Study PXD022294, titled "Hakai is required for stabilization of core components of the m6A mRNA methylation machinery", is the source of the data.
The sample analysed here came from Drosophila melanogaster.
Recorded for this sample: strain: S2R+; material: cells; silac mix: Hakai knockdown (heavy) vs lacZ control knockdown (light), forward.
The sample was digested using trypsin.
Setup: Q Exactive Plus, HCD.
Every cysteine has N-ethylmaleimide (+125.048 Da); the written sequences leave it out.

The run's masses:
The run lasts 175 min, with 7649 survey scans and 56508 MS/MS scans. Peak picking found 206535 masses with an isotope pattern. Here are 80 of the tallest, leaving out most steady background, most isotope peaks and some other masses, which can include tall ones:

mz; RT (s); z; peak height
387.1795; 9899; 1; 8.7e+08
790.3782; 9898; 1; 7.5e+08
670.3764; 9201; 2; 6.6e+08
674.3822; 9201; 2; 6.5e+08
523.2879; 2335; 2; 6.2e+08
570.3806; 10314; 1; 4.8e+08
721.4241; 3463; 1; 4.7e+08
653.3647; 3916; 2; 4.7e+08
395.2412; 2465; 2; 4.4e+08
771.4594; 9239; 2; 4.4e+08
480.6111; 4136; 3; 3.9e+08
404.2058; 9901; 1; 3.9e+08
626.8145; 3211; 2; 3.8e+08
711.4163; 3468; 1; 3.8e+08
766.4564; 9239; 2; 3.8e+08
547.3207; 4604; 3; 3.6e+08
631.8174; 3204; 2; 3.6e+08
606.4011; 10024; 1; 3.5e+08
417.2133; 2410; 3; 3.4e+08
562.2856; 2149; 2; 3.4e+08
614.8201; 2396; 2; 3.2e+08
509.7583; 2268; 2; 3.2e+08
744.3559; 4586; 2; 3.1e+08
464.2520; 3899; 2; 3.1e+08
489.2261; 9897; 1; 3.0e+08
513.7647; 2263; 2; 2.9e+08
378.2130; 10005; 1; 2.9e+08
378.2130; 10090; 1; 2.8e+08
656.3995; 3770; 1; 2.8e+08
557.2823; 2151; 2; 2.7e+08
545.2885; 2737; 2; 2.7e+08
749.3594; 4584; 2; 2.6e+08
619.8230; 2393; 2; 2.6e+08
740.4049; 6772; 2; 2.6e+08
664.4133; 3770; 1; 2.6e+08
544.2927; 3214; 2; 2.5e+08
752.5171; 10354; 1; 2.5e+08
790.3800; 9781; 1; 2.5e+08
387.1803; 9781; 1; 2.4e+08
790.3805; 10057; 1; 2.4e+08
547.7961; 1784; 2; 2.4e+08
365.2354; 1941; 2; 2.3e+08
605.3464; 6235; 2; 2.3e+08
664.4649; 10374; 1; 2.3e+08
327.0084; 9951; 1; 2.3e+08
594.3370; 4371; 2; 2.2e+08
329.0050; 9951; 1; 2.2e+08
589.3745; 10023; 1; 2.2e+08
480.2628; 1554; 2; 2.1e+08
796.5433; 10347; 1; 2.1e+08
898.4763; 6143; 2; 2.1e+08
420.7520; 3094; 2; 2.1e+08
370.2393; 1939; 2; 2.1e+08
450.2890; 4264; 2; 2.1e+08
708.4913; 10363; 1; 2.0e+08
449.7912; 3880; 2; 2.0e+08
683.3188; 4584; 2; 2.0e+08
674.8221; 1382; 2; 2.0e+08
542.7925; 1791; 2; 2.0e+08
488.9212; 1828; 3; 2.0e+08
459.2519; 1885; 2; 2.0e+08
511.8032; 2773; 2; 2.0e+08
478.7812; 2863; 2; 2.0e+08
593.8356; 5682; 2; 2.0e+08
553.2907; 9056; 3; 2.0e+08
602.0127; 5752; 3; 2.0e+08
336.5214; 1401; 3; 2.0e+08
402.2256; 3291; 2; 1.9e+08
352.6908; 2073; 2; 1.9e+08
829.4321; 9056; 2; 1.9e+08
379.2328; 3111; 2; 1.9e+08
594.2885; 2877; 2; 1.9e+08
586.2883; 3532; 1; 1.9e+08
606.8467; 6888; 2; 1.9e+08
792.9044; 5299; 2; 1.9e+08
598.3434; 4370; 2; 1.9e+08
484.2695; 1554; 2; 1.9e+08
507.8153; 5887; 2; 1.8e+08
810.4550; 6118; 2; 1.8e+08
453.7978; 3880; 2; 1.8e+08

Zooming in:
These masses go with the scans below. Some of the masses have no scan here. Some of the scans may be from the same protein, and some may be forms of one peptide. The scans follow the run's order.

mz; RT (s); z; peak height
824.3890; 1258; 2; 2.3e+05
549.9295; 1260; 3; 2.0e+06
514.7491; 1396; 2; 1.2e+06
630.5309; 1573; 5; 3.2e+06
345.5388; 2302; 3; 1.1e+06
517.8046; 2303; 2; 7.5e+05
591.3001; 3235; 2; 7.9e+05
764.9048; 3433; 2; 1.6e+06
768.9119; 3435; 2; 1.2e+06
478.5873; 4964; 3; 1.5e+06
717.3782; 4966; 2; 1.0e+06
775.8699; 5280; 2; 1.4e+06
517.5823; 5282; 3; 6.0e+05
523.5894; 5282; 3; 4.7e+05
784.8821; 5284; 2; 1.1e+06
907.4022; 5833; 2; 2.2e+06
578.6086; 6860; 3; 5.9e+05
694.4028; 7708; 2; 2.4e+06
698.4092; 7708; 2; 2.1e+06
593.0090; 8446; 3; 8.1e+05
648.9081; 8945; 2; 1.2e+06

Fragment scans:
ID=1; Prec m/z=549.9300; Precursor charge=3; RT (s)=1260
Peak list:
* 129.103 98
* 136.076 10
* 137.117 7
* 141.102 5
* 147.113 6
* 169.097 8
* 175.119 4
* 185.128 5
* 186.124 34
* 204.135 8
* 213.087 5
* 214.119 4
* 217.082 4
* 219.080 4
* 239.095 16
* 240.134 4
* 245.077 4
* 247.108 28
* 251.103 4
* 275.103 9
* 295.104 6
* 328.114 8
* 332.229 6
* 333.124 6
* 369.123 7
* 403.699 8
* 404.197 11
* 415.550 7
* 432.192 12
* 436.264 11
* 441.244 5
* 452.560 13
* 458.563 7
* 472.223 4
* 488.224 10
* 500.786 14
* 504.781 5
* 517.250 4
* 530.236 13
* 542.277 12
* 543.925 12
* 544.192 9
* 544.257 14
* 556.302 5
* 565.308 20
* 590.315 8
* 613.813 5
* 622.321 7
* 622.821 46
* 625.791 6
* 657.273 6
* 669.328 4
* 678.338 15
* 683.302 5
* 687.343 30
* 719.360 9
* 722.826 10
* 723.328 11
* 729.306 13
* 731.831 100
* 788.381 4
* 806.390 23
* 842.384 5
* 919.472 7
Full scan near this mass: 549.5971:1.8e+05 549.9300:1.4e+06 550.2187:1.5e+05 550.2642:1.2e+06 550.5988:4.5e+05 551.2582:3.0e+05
Fragment ions:
y1	147.113
y2	204.135
y3	332.229
y5	590.315
y6	719.360
y7	806.390
y7++	403.699
y8	919.472
y11++	625.791
y12++	683.302
y13++	731.831
y13+++	488.224
b2	186.124
b7	729.306
b8	842.384
b13++	722.826
y1-H2O	129.103
y7-H2O	788.381
b2-NH3	169.097
precursor-H2O+++	543.925
precursor-NH3+++	544.257
PDD internal	328.114
PDDSE internal	544.192
PDDSEL internal	657.273
b13++ isotope	723.328
Putative peptide: GKPDDSELSEEEKGK (secure)

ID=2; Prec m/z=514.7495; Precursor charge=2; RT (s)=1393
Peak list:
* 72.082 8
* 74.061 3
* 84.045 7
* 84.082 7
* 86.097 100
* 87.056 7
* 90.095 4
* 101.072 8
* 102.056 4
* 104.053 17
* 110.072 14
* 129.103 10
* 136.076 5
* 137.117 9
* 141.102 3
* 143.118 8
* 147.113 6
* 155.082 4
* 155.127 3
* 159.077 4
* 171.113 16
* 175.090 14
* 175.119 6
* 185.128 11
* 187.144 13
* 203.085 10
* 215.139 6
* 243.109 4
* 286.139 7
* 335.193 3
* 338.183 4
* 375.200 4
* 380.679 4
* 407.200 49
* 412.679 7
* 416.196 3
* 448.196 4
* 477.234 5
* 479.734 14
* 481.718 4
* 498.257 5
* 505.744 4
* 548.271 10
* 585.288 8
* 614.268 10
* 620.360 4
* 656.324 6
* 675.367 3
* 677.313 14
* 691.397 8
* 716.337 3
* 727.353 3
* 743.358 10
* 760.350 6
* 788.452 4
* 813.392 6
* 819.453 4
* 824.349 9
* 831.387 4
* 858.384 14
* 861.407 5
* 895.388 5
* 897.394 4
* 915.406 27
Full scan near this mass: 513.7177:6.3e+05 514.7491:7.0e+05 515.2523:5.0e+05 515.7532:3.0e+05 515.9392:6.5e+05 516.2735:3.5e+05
Fragment ions:
y1	147.113
y3	335.193
y4	498.257
y5	585.288
y6	656.324
y7	743.358
y8	858.384
y9	915.406
b2	171.113
b3	286.139
y1-H2O	129.103
y9-H2O	897.394
a2	143.118
precursor-H2O++	505.744
T immonium	74.061
K-NH3 immonium	84.082
L/I immonium	86.097
Y immonium	136.076
Putative peptide: LGDSASYSTK (secure)

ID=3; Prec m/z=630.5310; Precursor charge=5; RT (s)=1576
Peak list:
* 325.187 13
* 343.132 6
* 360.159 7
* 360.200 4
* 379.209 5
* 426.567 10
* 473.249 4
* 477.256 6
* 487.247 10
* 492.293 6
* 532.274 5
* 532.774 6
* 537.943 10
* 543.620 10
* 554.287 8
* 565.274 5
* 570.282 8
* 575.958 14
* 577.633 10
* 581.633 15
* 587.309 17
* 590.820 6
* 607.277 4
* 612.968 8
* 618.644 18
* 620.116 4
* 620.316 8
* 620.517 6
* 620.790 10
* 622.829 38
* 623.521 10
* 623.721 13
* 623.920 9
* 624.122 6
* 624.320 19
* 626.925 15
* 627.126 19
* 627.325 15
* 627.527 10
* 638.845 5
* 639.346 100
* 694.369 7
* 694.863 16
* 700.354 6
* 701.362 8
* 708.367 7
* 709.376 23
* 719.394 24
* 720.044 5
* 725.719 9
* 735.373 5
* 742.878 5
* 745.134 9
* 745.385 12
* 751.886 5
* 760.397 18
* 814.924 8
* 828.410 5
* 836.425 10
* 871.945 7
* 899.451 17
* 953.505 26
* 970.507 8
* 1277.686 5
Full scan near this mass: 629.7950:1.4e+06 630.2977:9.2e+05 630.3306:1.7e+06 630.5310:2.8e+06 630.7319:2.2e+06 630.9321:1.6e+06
Fragment ions: none made
Putative peptide: none found

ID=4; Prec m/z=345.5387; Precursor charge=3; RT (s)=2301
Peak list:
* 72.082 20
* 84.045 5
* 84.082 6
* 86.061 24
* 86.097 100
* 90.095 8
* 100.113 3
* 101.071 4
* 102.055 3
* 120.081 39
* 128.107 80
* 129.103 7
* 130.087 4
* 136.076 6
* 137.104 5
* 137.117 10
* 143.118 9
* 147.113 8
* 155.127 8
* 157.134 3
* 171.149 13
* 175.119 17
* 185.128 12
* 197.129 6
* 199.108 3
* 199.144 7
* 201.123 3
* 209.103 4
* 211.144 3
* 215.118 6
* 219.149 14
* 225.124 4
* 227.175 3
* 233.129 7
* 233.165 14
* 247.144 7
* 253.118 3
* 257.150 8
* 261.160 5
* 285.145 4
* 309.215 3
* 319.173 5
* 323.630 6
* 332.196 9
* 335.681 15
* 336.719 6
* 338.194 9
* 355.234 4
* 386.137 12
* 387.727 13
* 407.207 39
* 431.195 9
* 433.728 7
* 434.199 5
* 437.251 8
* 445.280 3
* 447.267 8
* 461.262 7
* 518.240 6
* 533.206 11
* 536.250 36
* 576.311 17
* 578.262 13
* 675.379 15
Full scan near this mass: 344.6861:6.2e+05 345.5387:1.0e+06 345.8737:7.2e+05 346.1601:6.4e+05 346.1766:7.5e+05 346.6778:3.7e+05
Fragment ions:
y1	175.119
y4	447.267
y5	576.311
y6	675.379
y6++	338.194
y7++	387.727
y8++	461.262
b2	261.160
a2	233.165
V immonium	72.082
E-H2O immonium	84.045
K-NH3 immonium	84.082
L/I immonium	86.097
E immonium	102.055
F immonium	120.081
Putative peptide: LFVVEGSKR (secure)

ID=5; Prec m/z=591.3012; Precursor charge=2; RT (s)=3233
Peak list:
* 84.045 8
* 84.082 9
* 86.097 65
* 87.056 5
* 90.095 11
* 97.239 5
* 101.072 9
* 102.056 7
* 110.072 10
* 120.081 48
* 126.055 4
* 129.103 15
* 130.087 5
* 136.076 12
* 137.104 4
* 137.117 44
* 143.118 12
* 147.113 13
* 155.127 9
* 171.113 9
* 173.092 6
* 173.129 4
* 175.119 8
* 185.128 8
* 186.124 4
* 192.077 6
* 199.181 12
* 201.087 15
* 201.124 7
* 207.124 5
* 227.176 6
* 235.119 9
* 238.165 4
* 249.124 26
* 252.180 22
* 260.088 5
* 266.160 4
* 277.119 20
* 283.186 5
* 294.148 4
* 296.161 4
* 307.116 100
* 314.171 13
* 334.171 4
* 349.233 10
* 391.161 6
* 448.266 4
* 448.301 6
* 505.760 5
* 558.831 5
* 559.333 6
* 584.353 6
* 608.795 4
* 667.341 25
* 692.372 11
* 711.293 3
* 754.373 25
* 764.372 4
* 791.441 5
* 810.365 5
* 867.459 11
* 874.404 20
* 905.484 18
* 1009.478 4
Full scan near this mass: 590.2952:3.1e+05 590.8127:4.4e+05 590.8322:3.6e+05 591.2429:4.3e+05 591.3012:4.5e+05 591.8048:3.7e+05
Fragment ions:
y1	155.127
y2	252.180
y4	448.301
y6	692.372
y7	791.441
y8	905.484
b2	277.119
b3	391.161
y1-H2O	137.117
y5-H2O	559.333
a2	249.124
E-H2O immonium	84.045
N immonium	87.056
E immonium	102.056
F immonium	120.081
Putative peptide: FENVDEPVPK(+8) (secure)

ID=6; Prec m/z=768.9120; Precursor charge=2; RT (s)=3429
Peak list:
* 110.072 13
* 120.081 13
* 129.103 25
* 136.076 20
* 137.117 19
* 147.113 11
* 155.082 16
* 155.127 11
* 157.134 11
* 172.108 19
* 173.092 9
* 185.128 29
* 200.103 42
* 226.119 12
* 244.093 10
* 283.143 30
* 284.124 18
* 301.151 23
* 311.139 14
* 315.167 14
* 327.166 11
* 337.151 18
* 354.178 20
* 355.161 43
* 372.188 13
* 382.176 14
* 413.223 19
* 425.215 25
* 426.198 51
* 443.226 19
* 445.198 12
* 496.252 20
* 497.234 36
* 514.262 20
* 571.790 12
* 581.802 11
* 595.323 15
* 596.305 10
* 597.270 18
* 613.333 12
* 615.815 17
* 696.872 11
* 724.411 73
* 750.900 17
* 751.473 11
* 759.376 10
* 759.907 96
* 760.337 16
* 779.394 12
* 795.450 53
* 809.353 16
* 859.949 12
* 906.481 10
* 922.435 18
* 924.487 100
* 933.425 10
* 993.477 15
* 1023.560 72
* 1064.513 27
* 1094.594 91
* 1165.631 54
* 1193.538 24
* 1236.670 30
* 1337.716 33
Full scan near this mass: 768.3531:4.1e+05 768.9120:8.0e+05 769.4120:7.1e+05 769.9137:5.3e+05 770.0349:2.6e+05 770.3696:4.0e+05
Fragment ions:
y1	155.127
y4	413.223
y7	724.411
y8	795.450
y9	924.487
y10	1023.560
y11	1094.594
y12	1165.631
y13	1236.670
y14	1337.716
b2	200.103
b3	301.151
b4	372.188
b5	443.226
b6	514.262
b7	613.333
y1-H2O	137.117
y9-H2O	906.481
b3-H2O	283.143
b3-NH3	284.124
b4-H2O	354.178
b4-NH3	355.161
b5-H2O	425.215
b5-NH3	426.198
b6-H2O	496.252
b6-NH3	497.234
b7-H2O	595.323
b7-NH3	596.305
a2	172.108
precursor-H2O++	759.907
AT-H2O internal	155.082
AT internal	173.092
ATAA internal	315.167
Putative peptide: QATAAAVEAPTLGSNK(+8) (secure)

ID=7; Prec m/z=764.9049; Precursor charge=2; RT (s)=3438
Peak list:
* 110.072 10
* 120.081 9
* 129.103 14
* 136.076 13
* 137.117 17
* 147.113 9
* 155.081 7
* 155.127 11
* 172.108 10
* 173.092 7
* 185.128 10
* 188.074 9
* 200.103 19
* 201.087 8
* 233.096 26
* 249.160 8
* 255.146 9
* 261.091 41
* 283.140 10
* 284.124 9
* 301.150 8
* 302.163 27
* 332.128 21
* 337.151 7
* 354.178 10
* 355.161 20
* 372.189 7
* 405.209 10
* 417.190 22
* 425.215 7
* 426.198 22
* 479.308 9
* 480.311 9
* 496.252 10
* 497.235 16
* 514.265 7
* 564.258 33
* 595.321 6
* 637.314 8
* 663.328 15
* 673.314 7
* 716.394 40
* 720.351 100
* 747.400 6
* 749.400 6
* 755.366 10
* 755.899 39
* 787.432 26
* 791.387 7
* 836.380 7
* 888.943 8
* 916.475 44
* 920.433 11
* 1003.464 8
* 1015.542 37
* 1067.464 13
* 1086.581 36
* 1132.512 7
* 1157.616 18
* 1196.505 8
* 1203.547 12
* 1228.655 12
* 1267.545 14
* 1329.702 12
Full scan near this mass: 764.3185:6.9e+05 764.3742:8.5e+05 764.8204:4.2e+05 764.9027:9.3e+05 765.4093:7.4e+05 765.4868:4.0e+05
Compared with scan 6, this peptide measures about 8.01 Da lighter. The peaks in common include that scan's b2, b3, b4 and b6. Moved by the same mass: scan 6's y1 to 147.113, y4 to 405.209, y7 to 716.394, y8 to 787.432, y9 to 916.475.
Fragment ions:
y1	147.113
y4	405.209
y7	716.394
y8	787.432
y9	916.475
y10	1015.542
y11	1086.581
y12	1157.616
y13	1228.655
y14	1329.702
b2	200.103
b3	301.150
b4	372.189
b6	514.265
y1-H2O	129.103
b3-H2O	283.140
b3-NH3	284.124
b4-H2O	354.178
b4-NH3	355.161
b5-H2O	425.215
b5-NH3	426.198
b6-H2O	496.252
b6-NH3	497.235
b7-H2O	595.321
a2	172.108
precursor-H2O++	755.899
AT-H2O internal	155.081
AT internal	173.092
EA internal	201.087
Putative peptide: QATAAAVEAPTLGSNK (secure)

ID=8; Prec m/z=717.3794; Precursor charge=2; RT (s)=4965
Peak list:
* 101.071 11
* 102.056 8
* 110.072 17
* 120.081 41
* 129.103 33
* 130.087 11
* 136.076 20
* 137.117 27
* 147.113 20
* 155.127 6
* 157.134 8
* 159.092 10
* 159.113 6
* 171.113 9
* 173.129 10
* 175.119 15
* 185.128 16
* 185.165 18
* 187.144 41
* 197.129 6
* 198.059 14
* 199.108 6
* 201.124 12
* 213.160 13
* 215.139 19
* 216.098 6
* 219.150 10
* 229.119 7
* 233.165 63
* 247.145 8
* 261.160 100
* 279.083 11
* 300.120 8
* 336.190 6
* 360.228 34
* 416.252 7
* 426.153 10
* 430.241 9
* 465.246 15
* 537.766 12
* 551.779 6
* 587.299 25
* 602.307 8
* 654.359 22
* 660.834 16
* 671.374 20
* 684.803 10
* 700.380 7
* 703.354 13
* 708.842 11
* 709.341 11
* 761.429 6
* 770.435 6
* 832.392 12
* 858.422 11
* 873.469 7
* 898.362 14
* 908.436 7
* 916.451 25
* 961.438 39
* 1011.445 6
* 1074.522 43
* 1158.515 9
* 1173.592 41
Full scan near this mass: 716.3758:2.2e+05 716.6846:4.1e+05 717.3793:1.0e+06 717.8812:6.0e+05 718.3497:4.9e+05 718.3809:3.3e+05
Fragment ions:
y1	147.113
y4	465.246
y5	602.307
y6	703.354
y7	832.392
y8	961.438
y9	1074.522
y9++	537.766
y11++	660.834
b2	261.160
b3	360.228
b10	1173.592
b10++	587.299
y1-H2O	129.103
y1-NH3	130.087
a2	233.165
VL-CO internal	185.165
VL internal	213.160
FV-CO internal	219.150
FV internal	247.145
E immonium	102.056
H immonium	110.072
F immonium	120.081
Putative peptide: IFVLEETHGFNK (secure)

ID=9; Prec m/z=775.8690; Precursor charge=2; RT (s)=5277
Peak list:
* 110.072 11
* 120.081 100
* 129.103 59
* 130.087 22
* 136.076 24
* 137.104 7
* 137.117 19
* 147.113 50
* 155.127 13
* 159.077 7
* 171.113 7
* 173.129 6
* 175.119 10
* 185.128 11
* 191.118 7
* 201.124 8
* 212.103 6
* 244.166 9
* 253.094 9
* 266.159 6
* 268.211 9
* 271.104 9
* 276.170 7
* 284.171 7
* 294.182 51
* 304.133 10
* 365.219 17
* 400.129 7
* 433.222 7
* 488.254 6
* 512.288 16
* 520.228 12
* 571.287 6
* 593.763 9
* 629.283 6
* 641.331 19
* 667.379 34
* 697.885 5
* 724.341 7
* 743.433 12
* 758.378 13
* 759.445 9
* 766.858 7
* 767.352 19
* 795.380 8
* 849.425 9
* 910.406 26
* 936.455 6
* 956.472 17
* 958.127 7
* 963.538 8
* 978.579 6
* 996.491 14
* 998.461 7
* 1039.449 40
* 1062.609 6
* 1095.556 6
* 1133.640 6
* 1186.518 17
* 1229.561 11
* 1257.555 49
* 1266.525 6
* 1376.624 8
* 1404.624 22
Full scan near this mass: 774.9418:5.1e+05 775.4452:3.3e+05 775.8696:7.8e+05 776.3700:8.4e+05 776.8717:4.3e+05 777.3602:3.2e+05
Fragment ions:
y1	147.113
y2	294.182
y3	365.219
y4	512.288
y5	641.331
b3	433.222
b5	724.341
b6	795.380
b7	910.406
b8	1039.449
b8++	520.228
b9	1186.518
b9++	593.763
b10	1257.555
b10++	629.283
b11	1404.624
y1-H2O	129.103
y1-NH3	130.087
y2-H2O	276.170
y10-H2O	1229.561
y11-H2O	1376.624
precursor-H2O++	766.858
precursor-NH3++	767.352
F immonium	120.081
Y immonium	136.076
Putative peptide: RFEYQADEFAFK (secure)

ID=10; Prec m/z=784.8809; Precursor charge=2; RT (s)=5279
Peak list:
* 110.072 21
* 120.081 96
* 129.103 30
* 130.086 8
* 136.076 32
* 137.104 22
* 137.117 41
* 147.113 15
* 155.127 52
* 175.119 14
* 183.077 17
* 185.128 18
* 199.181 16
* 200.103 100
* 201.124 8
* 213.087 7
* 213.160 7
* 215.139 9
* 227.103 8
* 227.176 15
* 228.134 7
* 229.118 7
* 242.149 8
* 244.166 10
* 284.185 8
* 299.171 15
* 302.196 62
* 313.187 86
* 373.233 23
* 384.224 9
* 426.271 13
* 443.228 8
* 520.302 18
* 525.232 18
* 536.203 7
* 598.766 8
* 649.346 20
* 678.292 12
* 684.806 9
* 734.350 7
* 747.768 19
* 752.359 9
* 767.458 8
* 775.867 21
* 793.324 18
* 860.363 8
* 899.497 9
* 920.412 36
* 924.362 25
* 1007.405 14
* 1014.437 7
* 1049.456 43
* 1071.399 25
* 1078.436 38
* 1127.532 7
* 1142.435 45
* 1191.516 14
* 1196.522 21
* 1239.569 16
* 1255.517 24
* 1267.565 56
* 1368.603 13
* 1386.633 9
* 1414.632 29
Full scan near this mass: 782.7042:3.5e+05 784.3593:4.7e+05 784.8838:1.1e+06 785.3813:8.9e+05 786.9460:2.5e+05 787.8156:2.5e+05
Fragment ions:
y1	155.127
y2	302.196
y3	373.233
y4	520.302
y5	649.346
b3	443.228
b5	734.350
b7	920.412
b8	1049.456
b8++	525.232
b9	1196.522
b9++	598.766
b10	1267.565
b11	1414.632
y1-H2O	137.117
y2-H2O	284.185
a10	1239.569
a11	1386.633
precursor-H2O++	775.867
F immonium	120.081
Y immonium	136.076
Putative peptide: R(+10)FEYQADEFAFK(+8) (secure)

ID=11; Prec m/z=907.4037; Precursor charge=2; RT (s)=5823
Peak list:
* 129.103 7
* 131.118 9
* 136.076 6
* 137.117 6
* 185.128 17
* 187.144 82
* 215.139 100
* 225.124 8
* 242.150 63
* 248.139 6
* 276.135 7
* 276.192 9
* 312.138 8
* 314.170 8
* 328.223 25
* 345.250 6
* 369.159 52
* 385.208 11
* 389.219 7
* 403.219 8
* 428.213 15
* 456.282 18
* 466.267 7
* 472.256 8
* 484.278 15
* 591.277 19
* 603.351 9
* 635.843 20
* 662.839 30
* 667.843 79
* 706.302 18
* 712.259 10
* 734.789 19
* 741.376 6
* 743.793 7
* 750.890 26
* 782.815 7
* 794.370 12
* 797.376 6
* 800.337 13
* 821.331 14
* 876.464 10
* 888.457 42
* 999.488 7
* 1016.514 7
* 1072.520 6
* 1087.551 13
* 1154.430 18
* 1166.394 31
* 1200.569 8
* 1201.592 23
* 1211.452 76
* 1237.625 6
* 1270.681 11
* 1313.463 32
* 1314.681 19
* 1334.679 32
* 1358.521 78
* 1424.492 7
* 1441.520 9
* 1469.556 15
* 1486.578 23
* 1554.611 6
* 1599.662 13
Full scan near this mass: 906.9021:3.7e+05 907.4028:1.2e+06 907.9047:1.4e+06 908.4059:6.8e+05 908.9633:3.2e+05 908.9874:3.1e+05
Fragment ions: none made
Putative peptide: no peptide assigned

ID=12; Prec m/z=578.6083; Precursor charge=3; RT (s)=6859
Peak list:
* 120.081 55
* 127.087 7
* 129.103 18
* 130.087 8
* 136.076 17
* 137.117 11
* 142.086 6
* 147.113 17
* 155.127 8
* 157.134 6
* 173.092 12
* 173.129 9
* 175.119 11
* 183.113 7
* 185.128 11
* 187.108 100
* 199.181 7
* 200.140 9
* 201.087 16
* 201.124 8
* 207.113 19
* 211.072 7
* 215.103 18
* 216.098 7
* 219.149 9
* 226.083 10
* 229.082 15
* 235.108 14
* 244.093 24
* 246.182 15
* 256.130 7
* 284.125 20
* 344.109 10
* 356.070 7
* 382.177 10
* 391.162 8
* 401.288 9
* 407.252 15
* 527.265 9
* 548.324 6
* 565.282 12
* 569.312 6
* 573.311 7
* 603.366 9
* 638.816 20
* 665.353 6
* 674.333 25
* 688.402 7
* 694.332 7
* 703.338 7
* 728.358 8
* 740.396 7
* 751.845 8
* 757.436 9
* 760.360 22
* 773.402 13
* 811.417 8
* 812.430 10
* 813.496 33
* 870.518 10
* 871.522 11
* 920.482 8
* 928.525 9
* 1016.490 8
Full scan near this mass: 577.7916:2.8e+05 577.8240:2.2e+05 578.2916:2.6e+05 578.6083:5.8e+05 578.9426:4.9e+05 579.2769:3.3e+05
Fragment ions:
y1	147.113
y2	246.182
y6	740.396
y9++	565.282
y10++	638.816
y11++	703.338
y12++	760.360
b2	215.103
y1-H2O	129.103
y1-NH3	130.087
y11-H2O++	694.332
y12-CH4SO++	728.358
y12-NH3++	751.845
a2	187.108
NEF internal	391.162
F immonium	120.081
Putative peptide: DVNEFLM(ox)EHLDEVK (secure)

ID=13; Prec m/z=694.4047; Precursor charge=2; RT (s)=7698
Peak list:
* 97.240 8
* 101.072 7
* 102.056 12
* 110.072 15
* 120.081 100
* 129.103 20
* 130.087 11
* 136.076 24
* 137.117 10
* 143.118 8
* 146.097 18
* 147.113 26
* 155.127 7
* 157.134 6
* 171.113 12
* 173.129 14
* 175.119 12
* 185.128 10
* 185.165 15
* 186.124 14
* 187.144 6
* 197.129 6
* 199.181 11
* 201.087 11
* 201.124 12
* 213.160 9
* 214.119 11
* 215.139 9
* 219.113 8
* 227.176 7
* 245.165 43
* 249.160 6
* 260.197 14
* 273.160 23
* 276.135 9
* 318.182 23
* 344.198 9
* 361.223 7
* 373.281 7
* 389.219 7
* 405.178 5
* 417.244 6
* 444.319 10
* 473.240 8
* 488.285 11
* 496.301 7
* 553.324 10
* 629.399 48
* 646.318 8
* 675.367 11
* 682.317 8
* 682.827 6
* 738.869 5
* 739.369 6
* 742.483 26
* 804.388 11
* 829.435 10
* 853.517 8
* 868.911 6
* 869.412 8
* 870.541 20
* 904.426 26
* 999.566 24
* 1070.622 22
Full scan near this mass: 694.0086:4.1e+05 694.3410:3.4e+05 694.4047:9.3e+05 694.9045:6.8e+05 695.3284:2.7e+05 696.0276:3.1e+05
Fragment ions:
y1	147.113
y2	260.197
y3	373.281
y4	444.319
y6	629.399
y7	742.483
y8	870.541
y10	1070.622
b2	171.113
b3	318.182
b4	389.219
b6	646.318
y1-H2O	129.103
y1-NH3	130.087
y8-NH3	853.517
a2	143.118
a4	361.223
AL-CO internal	157.134
AL internal	185.128
LI-CO internal	199.181
AE internal	201.087
FA internal	219.113
LI internal	227.176
GFA internal	276.135
GFAE internal	405.178
Q immonium	101.072
E immonium	102.056
F immonium	120.081
Putative peptide: LGFAEQLGQALIK (secure)

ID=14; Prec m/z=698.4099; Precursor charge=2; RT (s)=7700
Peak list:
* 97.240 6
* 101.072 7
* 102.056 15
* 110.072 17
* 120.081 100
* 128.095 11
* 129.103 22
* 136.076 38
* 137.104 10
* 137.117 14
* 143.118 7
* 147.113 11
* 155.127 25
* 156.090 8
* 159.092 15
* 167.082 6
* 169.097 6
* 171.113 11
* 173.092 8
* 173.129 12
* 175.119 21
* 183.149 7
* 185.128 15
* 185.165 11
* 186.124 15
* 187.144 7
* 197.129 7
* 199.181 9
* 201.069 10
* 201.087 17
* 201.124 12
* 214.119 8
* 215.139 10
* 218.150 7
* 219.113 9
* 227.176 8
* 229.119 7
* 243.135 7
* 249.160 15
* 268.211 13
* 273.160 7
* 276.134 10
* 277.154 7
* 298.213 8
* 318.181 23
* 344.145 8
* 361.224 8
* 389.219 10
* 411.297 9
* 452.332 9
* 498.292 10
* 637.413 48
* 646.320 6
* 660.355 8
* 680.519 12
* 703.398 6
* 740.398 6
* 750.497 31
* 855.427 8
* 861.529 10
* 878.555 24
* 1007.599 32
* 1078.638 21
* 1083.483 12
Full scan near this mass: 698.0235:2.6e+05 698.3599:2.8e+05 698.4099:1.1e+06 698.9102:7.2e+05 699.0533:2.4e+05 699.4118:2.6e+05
Compared with scan 13, this peptide measures about 8.01 Da heavier. Recurring here: scan 13's b2, b3, b4 and b6. Shifted by that mass: scan 13's y1 to 155.127, y2 to 268.211, y4 to 452.332, y6 to 637.413, y7 to 750.497.
Fragment ions:
y1	155.127
y2	268.211
y4	452.332
y6	637.413
y7	750.497
y8	878.555
y9	1007.599
y10	1078.638
b2	171.113
b3	318.181
b4	389.219
b6	646.320
y1-H2O	137.117
y8-NH3	861.529
a2	143.118
a4	361.224
AE-CO internal	173.092
AL internal	185.128
LI-CO internal	199.181
AE internal	201.087
FA internal	219.113
LI internal	227.176
GFA internal	276.134
ALI internal	298.213
Q immonium	101.072
E immonium	102.056
F immonium	120.081
Putative peptide: LGFAEQLGQALIK(+8) (secure)

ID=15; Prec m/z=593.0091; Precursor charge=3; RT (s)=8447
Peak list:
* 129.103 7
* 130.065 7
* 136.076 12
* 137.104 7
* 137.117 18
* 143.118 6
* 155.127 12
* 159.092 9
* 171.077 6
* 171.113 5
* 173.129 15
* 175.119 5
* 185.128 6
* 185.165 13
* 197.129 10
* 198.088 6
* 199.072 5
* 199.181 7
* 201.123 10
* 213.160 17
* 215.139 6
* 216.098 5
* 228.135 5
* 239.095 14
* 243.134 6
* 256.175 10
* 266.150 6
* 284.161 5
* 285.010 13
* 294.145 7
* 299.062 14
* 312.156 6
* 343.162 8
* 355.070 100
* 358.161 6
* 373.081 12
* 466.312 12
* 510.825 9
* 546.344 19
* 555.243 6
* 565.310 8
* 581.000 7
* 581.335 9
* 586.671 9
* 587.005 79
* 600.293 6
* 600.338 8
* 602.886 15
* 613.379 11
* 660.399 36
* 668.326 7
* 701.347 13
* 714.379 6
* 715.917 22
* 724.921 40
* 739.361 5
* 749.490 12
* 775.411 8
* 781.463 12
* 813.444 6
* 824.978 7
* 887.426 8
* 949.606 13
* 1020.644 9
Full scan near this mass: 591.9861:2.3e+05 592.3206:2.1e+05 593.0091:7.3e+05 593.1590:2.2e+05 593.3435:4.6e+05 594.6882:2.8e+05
Fragment ions:
y1	155.127
y2	256.175
y4	466.312
y5	613.379
y6	749.490
y8	949.606
y9	1020.644
y9++	510.825
y10++	546.344
y11++	602.886
y12++	660.399
y13++	724.921
y14++	781.463
y15++	824.978
b2	216.098
y1-H2O	137.117
y13-H2O++	715.917
b2-H2O	198.088
b2-NH3	199.072
b3-NH3	312.156
b5-H2O	555.243
b6-H2O	668.326
b7-H2O	739.361
precursor-H2O+++	587.005
SI-CO internal	173.129
LA internal	185.128
LT-H2O internal	197.129
SI internal	201.123
LT internal	215.139
IE internal	243.134
IED internal	358.161
Putative peptide: QSIEDLAASLK(+8)FPLTK(+8) (secure)

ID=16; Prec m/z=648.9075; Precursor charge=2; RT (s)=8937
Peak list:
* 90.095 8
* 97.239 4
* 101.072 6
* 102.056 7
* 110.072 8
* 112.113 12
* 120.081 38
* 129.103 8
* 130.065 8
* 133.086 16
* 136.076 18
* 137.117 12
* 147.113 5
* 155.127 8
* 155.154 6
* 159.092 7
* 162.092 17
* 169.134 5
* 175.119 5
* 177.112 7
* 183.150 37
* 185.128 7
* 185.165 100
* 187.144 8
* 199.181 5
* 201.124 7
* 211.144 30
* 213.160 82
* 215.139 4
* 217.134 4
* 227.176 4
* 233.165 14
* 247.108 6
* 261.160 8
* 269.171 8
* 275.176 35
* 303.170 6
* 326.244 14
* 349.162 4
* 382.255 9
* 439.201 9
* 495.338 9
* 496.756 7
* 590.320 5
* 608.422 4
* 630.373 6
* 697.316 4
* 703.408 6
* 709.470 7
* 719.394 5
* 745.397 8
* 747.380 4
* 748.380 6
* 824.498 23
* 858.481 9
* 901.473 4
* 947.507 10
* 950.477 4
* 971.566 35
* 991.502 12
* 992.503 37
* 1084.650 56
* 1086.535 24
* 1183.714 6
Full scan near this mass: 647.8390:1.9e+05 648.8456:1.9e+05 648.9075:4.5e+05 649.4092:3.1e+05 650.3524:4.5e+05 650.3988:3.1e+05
Fragment ions:
y1	155.127
y2	269.171
y3	382.255
y4	495.338
y5	608.422
y6	709.470
y7	824.498
y8	971.566
y9	1084.650
y10	1183.714
b2	213.160
b3	326.244
y1-H2O	137.117
a2	185.165
TL-CO internal	187.144
LL-CO internal	199.181
TL internal	215.139
LL internal	227.176
LF-CO internal	233.165
LF internal	261.160
F immonium	120.081
Putative peptide: IVLFDTLLLNK(+8) (secure)

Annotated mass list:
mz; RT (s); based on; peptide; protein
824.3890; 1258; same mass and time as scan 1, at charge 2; GKPDDSELSEEEKGK; ste24a
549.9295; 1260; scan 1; GKPDDSELSEEEKGK; ste24a
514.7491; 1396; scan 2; LGDSASYSTK; Ate1
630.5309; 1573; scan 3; unknown; -
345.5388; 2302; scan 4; LFVVEGSKR; ste24a
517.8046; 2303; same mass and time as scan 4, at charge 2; LFVVEGSKR; ste24a
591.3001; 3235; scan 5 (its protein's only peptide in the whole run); FENVDEPVPK(+8); hrm (rests on one peptide)
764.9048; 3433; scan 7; QATAAAVEAPTLGSNK; Ate1
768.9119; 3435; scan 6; QATAAAVEAPTLGSNK(+8); Ate1
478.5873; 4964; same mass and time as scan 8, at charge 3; IFVLEETHGFNK; ste24a
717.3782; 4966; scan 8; IFVLEETHGFNK; ste24a
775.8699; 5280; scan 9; RFEYQADEFAFK; ste24a
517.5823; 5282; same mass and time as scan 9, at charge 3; RFEYQADEFAFK; ste24a
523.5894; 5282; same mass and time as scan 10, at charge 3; R(+10)FEYQADEFAFK(+8); ste24a
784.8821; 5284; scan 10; R(+10)FEYQADEFAFK(+8); ste24a
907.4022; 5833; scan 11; unknown; -
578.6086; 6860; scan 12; DVNEFLM(ox)EHLDEVK; Ate1
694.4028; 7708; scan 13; LGFAEQLGQALIK; ste24a
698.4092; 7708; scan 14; LGFAEQLGQALIK(+8); ste24a
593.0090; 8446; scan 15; QSIEDLAASLK(+8)FPLTK(+8); ste24a
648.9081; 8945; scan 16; IVLFDTLLLNK(+8); ste24a

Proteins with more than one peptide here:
- Scans 1, 4, 8, 9, 10, 13, 14, 15 and 16: 7 peptides of CAAX prenyl protease (ste24a, Q7K172). These scans cover residues 137-148, 227-251, 268-293 and 385-409 of its 451 residues.
- Scans 2, 6, 7 and 12: 3 peptides of Arginyl-tRNA--protein transferase 1 (Ate1, O96539). These scans cover residues 158-173, 205-214 and 425-438 of its 484 residues.